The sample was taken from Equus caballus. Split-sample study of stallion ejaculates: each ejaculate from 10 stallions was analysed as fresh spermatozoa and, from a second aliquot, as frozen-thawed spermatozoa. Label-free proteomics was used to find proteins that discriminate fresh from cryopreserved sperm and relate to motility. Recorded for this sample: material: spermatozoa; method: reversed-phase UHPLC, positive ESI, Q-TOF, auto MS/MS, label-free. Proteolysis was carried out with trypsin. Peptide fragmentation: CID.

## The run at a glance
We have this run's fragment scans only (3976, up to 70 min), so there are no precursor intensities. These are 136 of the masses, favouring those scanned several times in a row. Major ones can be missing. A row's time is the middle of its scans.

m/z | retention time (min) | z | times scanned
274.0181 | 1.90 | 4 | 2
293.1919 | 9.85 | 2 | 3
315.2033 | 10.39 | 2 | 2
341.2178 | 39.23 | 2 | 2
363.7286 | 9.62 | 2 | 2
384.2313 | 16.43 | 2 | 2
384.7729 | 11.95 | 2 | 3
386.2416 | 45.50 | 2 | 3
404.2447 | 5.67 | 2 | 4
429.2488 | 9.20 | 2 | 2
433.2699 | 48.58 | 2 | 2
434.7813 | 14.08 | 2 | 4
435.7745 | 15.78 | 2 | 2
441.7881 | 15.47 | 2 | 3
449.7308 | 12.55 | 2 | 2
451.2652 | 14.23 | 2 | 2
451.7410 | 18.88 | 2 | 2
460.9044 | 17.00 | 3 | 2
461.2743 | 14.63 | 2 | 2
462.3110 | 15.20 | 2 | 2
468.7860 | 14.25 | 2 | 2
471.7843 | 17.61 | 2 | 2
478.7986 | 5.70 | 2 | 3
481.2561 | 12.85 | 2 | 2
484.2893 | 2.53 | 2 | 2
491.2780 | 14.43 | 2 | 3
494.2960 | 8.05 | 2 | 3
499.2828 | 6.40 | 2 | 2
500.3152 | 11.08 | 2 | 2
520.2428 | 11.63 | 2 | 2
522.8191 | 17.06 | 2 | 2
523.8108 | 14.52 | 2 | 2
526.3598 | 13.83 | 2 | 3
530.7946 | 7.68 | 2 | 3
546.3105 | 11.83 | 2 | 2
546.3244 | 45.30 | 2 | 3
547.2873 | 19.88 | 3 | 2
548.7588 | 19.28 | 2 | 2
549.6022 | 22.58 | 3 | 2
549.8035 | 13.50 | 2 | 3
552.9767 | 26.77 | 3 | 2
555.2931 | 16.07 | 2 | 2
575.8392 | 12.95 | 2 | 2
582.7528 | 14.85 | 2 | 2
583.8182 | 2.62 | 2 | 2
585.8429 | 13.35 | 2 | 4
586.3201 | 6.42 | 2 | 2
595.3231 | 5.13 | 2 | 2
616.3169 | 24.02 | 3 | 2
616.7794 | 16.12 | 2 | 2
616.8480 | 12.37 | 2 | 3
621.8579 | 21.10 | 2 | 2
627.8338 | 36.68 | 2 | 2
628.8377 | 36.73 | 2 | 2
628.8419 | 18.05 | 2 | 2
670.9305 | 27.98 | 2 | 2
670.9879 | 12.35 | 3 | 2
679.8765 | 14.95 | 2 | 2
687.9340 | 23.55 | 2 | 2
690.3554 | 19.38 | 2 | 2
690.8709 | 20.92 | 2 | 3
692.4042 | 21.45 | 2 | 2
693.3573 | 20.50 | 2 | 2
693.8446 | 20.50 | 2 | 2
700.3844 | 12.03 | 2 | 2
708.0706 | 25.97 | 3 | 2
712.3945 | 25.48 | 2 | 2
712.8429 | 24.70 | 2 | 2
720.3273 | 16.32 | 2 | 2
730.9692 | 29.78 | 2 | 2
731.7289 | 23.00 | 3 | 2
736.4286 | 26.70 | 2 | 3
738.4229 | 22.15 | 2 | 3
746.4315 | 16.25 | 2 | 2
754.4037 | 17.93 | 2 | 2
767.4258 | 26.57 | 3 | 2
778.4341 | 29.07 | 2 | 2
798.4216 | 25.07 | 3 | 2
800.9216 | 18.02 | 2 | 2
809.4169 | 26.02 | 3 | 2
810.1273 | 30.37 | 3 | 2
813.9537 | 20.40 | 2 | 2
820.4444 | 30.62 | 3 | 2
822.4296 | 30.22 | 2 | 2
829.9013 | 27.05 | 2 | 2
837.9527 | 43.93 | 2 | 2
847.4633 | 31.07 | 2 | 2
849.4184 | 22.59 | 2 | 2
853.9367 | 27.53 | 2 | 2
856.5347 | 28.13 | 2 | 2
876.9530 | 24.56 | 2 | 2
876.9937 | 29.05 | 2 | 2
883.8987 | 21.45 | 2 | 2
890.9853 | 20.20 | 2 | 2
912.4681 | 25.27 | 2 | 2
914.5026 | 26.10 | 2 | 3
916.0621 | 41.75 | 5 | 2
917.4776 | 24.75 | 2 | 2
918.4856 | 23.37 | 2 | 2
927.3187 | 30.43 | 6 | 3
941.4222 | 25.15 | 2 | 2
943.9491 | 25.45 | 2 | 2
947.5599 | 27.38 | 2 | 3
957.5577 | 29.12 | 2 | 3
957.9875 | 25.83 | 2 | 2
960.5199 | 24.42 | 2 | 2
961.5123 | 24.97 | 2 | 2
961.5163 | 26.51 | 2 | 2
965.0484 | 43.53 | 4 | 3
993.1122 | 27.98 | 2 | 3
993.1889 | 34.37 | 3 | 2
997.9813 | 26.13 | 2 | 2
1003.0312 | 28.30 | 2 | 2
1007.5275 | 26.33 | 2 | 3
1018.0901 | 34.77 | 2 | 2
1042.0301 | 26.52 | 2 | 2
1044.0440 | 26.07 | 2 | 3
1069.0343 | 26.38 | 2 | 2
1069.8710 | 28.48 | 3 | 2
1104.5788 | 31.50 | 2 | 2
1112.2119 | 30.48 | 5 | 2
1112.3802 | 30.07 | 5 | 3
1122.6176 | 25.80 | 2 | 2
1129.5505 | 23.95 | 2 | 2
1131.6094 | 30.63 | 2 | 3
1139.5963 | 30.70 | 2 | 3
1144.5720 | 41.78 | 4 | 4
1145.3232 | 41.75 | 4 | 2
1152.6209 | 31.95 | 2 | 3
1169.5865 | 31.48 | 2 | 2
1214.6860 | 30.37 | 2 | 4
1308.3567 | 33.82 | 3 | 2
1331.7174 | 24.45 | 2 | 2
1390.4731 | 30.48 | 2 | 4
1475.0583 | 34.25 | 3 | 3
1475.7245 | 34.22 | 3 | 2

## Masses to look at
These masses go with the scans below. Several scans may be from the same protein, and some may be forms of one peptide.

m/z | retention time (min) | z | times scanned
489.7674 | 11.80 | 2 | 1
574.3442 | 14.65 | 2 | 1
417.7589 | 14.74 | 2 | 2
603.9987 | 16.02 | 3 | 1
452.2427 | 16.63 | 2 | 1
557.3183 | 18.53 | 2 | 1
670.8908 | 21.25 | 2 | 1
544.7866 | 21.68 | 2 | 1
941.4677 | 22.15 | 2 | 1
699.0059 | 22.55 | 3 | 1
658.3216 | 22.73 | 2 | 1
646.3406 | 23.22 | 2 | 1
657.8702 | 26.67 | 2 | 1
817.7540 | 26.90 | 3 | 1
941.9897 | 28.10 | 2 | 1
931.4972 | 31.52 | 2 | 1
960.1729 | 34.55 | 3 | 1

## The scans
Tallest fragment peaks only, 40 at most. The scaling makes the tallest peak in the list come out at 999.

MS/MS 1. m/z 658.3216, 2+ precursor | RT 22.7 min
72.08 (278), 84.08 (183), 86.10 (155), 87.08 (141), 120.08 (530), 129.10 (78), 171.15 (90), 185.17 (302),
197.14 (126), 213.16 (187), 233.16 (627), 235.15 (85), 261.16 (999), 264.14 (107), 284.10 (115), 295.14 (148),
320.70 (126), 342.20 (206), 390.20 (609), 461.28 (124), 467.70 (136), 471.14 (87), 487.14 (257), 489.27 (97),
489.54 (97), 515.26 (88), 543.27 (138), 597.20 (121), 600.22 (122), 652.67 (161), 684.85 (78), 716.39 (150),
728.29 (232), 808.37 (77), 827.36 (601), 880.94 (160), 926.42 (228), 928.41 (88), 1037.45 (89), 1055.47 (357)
Assignment: none found

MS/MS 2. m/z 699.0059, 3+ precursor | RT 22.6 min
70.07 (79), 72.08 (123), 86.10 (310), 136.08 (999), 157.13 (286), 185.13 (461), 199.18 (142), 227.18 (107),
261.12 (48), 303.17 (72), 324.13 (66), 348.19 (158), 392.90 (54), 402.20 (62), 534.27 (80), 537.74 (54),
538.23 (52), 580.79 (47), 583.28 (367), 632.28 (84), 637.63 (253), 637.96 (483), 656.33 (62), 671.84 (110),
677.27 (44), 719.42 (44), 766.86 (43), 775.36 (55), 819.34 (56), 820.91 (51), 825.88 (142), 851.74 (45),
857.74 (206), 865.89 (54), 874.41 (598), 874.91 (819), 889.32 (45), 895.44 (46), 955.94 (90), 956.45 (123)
Assignment: ALYPTQEDRDC[+57.0215]VIDMLR, 90%
What each peak is: 534.27 y4, 775.36 y12(2+), 825.88 y13(2+), 874.41 y14(2+), 583.28 y14(3+), 955.94 y15(2+), 637.63 y15(3+), 185.13 b2, 348.19 b3, 580.79 y9-NH3(2+), 865.89 y14-NH3(2+), 656.33 b6-H2O, 157.13 a2, 70.07 imm(P), 72.08 imm(V), 86.10 imm(L/I), 136.08 imm(Y), 637.96 y15(3+) iso1, 874.91 y14(2+) iso1, 956.45 y15(2+) iso1

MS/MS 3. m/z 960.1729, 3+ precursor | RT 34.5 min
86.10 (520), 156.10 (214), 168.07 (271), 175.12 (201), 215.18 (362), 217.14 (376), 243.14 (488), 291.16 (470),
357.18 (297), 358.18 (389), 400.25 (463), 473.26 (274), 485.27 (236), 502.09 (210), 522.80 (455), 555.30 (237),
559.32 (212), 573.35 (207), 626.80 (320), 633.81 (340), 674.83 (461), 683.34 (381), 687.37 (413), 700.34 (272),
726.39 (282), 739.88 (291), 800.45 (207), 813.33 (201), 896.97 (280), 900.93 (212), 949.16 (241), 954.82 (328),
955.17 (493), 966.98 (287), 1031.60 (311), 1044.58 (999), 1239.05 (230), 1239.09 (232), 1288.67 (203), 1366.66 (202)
Assignment: ILKVDREDEAAGLTLAADFSSATLDVR picked at isotope +2, 30%; or SLSVPPQPRVSASATDEPLGSSVRPVSR picked at isotope +2, 5%; or another sequence or form, 65%
What each peak is for the first candidate: 175.12 y1, 626.80 y12(2+), 683.34 y13(2+), 485.27 b8(2+), 243.14 y4-NH3(2+), 674.83 y13-NH3(2+), 86.10 imm(L/I)

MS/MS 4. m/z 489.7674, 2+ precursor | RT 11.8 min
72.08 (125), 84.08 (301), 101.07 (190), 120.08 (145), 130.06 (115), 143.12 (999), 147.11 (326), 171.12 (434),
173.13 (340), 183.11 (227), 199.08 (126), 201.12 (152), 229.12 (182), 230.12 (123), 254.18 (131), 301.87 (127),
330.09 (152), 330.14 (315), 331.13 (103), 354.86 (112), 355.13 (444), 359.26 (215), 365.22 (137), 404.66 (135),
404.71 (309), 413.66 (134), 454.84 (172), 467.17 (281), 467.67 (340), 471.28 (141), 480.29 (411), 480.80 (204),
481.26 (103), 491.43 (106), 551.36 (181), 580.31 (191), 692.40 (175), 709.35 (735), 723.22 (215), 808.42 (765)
Assignment: AVVESQAFK, 99%
What each peak is: 147.11 y1, 365.22 y3, 580.31 y5, 709.35 y6, 808.42 y7, 404.71 y7(2+), 143.12 a2, 72.08 imm(V), 84.08 imm(K-NH3), 101.07 imm(Q), 120.08 imm(F)

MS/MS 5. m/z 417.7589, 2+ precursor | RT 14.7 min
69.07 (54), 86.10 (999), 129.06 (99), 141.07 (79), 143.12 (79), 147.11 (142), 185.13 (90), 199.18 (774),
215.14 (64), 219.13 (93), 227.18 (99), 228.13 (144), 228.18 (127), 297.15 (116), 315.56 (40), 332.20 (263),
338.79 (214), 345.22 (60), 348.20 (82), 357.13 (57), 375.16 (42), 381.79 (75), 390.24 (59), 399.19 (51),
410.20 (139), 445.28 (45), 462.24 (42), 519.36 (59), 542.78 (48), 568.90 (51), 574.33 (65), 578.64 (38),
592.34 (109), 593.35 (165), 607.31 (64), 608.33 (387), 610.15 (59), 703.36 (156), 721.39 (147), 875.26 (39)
Assignment: IIYIANK, 85%; or another sequence or form, 15%
What each peak is: 147.11 y1, 332.20 y3, 445.28 y4, 608.33 y5, 227.18 b2, 390.24 b3, 199.18 a2, 185.13 int(IA), 86.10 imm(L/I)

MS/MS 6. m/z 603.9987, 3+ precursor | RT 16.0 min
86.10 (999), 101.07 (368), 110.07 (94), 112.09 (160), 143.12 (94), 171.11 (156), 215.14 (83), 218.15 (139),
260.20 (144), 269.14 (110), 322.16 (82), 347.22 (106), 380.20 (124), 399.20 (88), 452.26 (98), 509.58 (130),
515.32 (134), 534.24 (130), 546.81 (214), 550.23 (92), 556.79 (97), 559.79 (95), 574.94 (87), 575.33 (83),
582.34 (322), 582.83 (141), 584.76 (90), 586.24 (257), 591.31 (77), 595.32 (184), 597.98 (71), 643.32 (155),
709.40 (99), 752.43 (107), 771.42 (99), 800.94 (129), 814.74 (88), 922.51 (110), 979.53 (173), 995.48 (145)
Assignment: TLKAEVQVGLQPGQGER, 60%; or another sequence or form, 40%
What each peak is: 643.32 y6, 322.16 y6(2+), 215.14 b2, 752.43 b7-H2O, 575.33 b11-H2O(2+), 597.98 parent-H2O(3+), 86.10 imm(L/I), 101.07 imm(Q), 112.09 imm(R-NH3)

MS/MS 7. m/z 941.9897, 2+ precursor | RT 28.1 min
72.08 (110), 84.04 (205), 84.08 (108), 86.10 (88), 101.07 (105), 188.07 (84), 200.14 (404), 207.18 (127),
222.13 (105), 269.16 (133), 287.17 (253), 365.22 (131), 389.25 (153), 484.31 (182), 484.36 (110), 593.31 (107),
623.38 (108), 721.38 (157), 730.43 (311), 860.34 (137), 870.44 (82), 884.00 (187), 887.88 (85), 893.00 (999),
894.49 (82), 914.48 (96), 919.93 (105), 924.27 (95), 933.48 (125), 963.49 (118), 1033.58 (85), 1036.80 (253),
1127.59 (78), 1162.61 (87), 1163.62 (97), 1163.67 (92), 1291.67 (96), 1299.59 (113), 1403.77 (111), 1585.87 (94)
Assignment: KAS[+79.9663]LLQELTVGINGFGR, 95%
What each peak is: 1033.58 y10, 1162.61 y11, 1403.77 y13, 200.14 b2, 593.31 b5, 963.49 b8, 1163.62 b10, 1585.87 y15-H3PO4, 269.16 b3-H3PO4, 623.38 b6-H3PO4, 893.00 parent-H3PO4(2+), 933.48 parent-NH3(2+), 72.08 imm(V), 84.04 imm(E-H2O), 84.08 imm(K-NH3), 86.10 imm(L/I)

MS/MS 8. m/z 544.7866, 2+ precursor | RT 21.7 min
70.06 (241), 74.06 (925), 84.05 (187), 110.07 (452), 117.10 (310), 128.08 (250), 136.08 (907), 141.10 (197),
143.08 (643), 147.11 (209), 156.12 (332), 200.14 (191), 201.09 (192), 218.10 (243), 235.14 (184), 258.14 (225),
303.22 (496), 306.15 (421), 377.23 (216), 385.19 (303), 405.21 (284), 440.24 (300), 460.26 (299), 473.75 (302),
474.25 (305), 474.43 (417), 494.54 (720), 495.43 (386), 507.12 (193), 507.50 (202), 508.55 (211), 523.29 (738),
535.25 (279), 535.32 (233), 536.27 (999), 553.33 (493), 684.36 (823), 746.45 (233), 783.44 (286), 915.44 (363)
Assignment: [+43.0058]-VYVMLHQR, 90%
What each peak is: 440.24 y3, 553.33 y4, 684.36 y5, 783.44 y6, 473.75 y7(2+), 143.08 b1, 306.15 b2, 405.21 b3, 535.32 y4-H2O, 377.23 a3, 536.27 parent-NH3(2+), 84.05 imm(Q-NH3), 110.07 imm(H), 136.08 imm(Y), 474.25 y7(2+) iso1

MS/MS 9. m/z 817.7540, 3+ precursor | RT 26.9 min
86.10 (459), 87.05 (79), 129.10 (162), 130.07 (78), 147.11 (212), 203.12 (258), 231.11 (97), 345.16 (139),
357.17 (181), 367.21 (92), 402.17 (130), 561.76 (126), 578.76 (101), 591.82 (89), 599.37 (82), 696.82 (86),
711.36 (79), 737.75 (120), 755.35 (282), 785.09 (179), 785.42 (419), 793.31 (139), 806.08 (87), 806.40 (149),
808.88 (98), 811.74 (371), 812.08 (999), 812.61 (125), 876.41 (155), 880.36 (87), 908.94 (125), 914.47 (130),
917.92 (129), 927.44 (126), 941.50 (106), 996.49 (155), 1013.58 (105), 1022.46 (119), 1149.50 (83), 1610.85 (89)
Assignment: ERSERVTLS[+79.9663]NWAELTPELLK, 30%; or ERS[+79.9663]ERVTLSNWAELTPELLK, 20%; or another sequence or form, 50%
What each peak is for the first candidate: 147.11 y1, 599.37 y5, 1013.58 y9, 755.35 b12(2+), 876.41 b14(2+), 129.10 y1-H2O, 591.82 y10-NH3(2+), 917.92 b15-H2O(2+), 785.09 parent-H3PO4(3+), 811.74 parent-H2O(3+), 812.08 parent-NH3(3+), 86.10 imm(L/I), 87.05 imm(N), 785.42 parent-H3PO4(3+) iso1

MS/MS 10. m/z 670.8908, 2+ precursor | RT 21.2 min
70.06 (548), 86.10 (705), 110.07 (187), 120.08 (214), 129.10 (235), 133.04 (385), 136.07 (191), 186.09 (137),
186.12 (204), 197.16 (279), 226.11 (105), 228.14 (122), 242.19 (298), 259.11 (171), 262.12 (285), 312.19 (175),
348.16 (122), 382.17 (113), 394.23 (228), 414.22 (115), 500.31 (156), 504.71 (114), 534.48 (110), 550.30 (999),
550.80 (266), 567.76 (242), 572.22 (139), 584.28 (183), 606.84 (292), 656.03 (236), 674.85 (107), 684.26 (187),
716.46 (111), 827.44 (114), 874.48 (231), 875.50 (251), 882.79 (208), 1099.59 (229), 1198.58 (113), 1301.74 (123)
Assignment: KLPQELC[+57.0215]ALIR, 90%
What each peak is: 874.48 y7, 1099.59 y9, 550.30 y9(2+), 606.84 y10(2+), 70.06 imm(P), 86.10 imm(L/I), 133.04 imm(C(cam))

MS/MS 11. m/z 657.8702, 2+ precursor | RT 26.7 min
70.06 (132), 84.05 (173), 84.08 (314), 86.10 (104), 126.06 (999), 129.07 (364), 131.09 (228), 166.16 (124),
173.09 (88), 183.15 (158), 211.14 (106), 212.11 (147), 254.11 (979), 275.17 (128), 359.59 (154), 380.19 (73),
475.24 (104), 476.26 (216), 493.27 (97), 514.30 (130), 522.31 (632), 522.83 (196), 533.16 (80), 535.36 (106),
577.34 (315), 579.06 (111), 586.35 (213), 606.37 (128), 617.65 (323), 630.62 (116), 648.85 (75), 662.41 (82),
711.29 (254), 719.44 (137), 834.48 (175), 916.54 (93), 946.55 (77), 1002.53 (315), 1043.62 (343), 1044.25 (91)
Assignment: [+42.0106]-TQPLNLLAFQK, 90%
What each peak is: 275.17 y2, 493.27 y4, 606.37 y5, 719.44 y6, 1043.62 y9, 522.31 y9(2+), 586.35 y10(2+), 476.26 y4-NH3, 254.11 b2-H2O, 70.06 imm(P), 84.05 imm(Q-NH3), 84.08 imm(K-NH3), 86.10 imm(L/I)

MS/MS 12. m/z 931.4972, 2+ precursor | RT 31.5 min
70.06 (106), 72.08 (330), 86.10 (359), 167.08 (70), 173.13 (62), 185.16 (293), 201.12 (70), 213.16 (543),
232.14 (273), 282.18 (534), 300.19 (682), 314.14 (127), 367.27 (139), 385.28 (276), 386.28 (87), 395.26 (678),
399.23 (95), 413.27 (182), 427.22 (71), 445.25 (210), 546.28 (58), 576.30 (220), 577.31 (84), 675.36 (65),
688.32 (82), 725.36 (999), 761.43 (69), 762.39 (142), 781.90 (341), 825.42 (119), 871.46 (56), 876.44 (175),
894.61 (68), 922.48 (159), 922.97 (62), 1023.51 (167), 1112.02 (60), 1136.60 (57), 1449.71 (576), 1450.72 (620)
Assignment: VLSLPTDLFNSVMNVGR, 99%
What each peak is: 232.14 y2, 445.25 y4, 576.30 y5, 675.36 y6, 762.39 y7, 876.44 y8, 1023.51 y9, 1136.60 y10, 1449.71 y13, 725.36 y13(2+), 781.90 y14(2+), 825.42 y15(2+), 213.16 b2, 300.19 b3, 413.27 b4, 282.18 b3-H2O, 395.26 b4-H2O, 185.16 a2, 385.28 a4, 922.48 parent-H2O(2+), 922.97 parent-NH3(2+), 173.13 int(LS-CO), 201.12 int(LS), 314.14 int(PTD), 427.22 int(LPTD), 688.32 int(PTDLFN), 70.06 imm(P), 72.08 imm(V), 86.10 imm(L/I), 1450.72 y13 iso1

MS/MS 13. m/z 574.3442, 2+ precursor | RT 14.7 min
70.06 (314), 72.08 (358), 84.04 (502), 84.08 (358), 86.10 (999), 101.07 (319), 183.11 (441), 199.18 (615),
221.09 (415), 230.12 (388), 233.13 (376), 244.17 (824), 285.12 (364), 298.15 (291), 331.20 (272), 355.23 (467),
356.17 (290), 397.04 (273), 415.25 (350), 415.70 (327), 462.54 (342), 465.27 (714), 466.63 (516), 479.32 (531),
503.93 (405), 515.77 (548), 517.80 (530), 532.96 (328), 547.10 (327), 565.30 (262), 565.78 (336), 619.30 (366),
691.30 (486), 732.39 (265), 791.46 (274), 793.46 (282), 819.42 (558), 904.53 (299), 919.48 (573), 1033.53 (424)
Assignment: ILQHEGLLPK, 90%
What each peak is: 244.17 y2, 793.46 y7, 517.80 y9(2+), 904.53 b8, 199.18 a2, 70.06 imm(P), 84.04 imm(E-H2O), 84.08 imm(K-NH3), 86.10 imm(L/I)

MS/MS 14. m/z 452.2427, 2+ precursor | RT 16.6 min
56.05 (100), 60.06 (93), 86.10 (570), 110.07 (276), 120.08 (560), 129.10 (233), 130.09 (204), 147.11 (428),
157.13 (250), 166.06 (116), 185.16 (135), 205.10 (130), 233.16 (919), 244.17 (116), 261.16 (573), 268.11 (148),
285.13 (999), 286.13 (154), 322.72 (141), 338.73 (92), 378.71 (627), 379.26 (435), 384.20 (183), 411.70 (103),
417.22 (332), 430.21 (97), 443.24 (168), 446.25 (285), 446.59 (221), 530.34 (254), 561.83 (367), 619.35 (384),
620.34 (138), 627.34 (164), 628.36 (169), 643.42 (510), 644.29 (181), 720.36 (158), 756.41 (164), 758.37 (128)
Assignment: FHVEMLK, 99%
What each peak is: 147.11 y1, 619.35 y5, 756.41 y6, 378.71 y6(2+), 285.13 b2, 384.20 b3, 644.29 b5, 129.10 y1-H2O, 130.09 y1-NH3, 443.24 parent-H2O(2+), 86.10 imm(L/I), 110.07 imm(H), 120.08 imm(F)

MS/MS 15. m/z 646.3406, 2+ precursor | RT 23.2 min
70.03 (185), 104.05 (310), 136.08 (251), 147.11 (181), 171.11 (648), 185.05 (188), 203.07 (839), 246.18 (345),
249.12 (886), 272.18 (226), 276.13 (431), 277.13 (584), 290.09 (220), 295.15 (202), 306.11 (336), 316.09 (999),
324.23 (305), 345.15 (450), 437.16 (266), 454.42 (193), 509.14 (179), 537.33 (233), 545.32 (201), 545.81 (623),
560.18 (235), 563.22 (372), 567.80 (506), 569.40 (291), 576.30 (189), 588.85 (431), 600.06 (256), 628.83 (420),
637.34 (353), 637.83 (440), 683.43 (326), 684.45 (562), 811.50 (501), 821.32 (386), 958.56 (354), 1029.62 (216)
Assignment: DSMFQNPLIVK, 99%
What each peak is: 147.11 y1, 246.18 y2, 569.40 y5, 683.43 y6, 811.50 y7, 958.56 y8, 545.32 y9(2+), 203.07 b2, 185.05 b2-H2O, 316.09 b3-H2O, 306.11 a3, 637.34 parent-H2O(2+), 637.83 parent-NH3(2+), 324.23 int(PLI), 104.05 imm(M)

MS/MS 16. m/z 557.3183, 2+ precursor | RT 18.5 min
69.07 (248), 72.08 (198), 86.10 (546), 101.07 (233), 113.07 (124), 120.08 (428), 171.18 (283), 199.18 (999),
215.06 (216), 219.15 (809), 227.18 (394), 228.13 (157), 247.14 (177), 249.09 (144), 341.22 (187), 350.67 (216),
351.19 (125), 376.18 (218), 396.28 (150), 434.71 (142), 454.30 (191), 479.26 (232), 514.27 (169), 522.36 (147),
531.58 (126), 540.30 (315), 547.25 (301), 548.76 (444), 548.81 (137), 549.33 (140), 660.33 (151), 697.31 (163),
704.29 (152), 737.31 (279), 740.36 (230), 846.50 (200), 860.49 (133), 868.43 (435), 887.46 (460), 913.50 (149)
Assignment: IINLINEER, 98%
What each peak is: 547.25 y4, 660.33 y5, 887.46 y7, 227.18 b2, 341.22 b3, 454.30 b4, 199.18 a2, 548.81 parent-NH3(2+), 86.10 imm(L/I)

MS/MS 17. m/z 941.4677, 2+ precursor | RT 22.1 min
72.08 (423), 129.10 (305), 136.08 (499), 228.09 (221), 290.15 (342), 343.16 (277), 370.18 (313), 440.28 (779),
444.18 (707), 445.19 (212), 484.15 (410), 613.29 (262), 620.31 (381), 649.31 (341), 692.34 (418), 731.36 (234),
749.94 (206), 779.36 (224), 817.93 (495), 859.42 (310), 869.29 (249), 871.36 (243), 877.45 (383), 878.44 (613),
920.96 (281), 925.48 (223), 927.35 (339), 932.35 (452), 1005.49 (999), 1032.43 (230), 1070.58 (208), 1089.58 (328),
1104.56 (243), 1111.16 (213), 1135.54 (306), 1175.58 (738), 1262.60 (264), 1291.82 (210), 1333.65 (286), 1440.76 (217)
Assignment: SGAFSVASAVPPYPSMASR, 90%
What each peak is: 1005.49 y9, 1104.56 y10, 1175.58 y11, 1262.60 y12, 1333.65 y13, 620.31 b7, 877.45 b10, 72.08 imm(V), 136.08 imm(Y)

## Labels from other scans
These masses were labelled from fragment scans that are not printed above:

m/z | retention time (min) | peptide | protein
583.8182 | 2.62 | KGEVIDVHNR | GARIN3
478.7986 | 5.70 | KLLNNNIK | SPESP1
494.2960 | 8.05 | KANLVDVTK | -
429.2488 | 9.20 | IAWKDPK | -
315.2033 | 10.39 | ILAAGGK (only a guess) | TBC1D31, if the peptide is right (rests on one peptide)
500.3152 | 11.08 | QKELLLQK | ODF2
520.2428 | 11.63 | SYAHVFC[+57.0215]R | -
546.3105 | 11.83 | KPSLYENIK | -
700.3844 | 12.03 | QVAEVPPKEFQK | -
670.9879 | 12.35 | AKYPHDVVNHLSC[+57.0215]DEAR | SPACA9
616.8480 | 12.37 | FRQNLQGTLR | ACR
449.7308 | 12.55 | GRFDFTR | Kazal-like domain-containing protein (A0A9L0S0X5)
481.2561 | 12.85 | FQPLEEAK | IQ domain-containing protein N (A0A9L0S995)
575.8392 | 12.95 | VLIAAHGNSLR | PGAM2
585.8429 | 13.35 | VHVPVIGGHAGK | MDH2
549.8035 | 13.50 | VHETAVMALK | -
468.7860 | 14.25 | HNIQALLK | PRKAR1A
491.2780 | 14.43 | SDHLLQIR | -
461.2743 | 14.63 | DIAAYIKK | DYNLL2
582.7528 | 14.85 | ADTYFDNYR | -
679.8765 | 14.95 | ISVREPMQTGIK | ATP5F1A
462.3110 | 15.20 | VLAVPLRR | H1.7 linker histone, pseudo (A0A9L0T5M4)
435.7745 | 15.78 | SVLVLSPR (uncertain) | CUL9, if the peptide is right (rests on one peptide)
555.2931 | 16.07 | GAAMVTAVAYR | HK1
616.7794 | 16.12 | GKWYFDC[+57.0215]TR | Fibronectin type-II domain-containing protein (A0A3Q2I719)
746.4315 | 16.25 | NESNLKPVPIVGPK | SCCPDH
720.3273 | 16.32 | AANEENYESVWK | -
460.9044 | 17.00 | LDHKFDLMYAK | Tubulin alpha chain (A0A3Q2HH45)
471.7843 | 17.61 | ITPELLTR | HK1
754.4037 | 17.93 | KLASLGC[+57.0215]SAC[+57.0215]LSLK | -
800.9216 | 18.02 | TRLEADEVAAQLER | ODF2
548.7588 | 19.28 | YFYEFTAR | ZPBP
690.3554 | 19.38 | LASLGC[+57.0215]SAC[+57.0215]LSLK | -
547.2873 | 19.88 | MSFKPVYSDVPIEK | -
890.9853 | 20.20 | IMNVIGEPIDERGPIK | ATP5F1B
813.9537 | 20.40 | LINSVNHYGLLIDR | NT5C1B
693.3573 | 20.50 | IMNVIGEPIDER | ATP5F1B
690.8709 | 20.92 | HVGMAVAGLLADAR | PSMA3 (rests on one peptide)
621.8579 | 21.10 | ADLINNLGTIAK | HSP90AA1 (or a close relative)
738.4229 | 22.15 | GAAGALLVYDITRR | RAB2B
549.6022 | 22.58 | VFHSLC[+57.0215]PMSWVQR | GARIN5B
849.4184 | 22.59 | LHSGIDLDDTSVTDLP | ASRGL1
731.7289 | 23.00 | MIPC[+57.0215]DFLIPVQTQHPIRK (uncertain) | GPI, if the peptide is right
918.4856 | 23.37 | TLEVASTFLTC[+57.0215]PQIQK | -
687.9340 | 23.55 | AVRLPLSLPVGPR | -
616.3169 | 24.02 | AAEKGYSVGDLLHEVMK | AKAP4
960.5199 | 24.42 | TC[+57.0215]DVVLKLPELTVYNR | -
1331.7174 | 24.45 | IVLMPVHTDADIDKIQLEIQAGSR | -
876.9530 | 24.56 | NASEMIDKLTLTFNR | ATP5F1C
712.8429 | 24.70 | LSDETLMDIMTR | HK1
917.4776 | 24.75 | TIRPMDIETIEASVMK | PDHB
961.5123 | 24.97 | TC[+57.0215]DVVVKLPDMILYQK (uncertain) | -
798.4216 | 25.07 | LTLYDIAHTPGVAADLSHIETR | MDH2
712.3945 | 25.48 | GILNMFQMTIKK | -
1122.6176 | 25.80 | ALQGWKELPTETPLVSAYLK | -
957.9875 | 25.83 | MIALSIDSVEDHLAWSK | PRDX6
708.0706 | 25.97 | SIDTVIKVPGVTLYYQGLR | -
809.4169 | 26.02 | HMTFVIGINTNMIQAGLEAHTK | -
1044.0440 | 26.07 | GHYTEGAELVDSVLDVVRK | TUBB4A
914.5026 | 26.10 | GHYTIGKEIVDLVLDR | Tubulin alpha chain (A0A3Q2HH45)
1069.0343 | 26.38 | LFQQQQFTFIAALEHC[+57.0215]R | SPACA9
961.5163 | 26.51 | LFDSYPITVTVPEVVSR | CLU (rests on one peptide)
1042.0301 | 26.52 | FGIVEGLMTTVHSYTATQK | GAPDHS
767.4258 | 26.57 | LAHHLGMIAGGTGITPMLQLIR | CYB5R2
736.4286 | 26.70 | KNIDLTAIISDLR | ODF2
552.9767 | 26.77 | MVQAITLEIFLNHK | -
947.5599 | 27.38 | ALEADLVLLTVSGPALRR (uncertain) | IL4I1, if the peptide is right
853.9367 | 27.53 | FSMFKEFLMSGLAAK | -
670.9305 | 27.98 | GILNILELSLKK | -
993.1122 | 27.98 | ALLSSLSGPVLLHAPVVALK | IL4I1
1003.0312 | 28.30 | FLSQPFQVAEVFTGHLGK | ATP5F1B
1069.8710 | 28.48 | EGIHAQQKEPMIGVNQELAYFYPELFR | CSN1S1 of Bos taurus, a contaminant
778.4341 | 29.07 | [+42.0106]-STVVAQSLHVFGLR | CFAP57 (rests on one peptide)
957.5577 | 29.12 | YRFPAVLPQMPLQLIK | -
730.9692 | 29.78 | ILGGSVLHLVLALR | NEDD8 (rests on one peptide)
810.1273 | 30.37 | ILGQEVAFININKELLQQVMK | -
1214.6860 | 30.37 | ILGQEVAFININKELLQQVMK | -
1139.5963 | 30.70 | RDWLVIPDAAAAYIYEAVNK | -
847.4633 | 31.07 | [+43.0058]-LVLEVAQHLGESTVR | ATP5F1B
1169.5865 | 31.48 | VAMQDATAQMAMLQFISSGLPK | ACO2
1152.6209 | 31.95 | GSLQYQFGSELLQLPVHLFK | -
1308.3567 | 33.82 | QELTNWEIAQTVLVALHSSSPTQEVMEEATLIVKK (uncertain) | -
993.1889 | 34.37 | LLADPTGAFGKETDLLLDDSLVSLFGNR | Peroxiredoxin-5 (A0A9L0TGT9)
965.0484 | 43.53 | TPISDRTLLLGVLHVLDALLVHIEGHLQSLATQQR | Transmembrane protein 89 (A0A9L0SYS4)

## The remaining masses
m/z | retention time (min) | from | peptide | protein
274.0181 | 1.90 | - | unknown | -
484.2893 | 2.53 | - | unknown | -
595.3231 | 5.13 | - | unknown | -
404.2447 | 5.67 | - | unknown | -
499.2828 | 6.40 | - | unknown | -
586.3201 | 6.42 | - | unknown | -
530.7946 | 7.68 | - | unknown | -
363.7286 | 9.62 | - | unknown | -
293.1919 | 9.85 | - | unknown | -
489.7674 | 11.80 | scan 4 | AVVESQAFK | IQ domain-containing protein N (A0A9L0S995)
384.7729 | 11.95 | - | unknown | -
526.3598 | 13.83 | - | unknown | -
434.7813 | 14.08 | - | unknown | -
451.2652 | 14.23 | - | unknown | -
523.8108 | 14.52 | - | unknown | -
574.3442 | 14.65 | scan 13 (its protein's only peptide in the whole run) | ILQHEGLLPK | SPMIP5 (rests on one peptide)
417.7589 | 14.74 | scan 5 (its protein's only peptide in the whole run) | IIYIANK | ENKUR (rests on one peptide)
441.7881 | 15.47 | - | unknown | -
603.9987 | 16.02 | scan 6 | TLKAEVQVGLQPGQGER (uncertain) | ARMT1, if the peptide is right
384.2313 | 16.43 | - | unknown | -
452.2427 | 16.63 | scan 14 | FHVEMLK | CCDC105
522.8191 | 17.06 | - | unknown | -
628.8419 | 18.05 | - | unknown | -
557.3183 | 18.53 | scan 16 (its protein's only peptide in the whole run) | IINLINEER | NME8 (rests on one peptide)
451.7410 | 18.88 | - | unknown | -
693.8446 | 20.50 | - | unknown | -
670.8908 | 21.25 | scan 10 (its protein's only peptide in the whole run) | KLPQELC[+57.0215]ALIR | PMPCA (rests on one peptide)
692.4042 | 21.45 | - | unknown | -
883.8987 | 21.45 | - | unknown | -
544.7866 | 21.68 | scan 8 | [+43.0058]-VYVMLHQR | ZPBP
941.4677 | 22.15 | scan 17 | SGAFSVASAVPPYPSMASR | IQ domain-containing protein N (A0A9L0S995)
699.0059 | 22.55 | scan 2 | ALYPTQEDRDC[+57.0215]VIDMLR | NT5C1B
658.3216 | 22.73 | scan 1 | unknown | -
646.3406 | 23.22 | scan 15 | DSMFQNPLIVK | CFAP77
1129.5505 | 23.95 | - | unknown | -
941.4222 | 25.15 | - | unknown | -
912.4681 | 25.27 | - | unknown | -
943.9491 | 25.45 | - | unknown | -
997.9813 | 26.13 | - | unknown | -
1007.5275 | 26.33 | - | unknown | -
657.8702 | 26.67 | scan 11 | [+42.0106]-TQPLNLLAFQK | PKM
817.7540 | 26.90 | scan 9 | ERSERVTLS[+79.9663]NWAELTPELLK (only a guess) | ROPN1, if the peptide is right
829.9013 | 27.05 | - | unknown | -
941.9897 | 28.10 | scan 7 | KAS[+79.9663]LLQELTVGINGFGR | GAPDHS
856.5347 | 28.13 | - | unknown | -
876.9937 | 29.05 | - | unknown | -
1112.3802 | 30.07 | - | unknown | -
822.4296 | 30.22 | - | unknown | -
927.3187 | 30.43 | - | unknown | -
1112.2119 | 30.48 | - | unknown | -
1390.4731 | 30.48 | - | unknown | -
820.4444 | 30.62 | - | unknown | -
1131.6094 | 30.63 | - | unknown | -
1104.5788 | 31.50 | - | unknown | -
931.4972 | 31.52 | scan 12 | VLSLPTDLFNSVMNVGR | ROPN1
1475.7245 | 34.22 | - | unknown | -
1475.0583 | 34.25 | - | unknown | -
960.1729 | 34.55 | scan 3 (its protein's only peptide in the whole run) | ILKVDREDEAAGLTLAADFSSATLDVR picked at isotope +2 (only a guess) | L1TD1, if the peptide is right (rests on one peptide)
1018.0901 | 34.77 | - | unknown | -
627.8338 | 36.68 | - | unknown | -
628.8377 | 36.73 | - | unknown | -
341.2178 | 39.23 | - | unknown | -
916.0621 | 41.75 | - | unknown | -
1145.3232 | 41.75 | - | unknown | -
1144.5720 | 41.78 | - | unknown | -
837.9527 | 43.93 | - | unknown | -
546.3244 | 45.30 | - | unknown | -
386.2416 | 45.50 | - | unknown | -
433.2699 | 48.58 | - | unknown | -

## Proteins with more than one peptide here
- Scans 4 and 17: 2 peptides of IQ domain-containing protein N (A0A9L0S995). These scans cover residues 66-74 and 2991-3009 of its 3469 residues.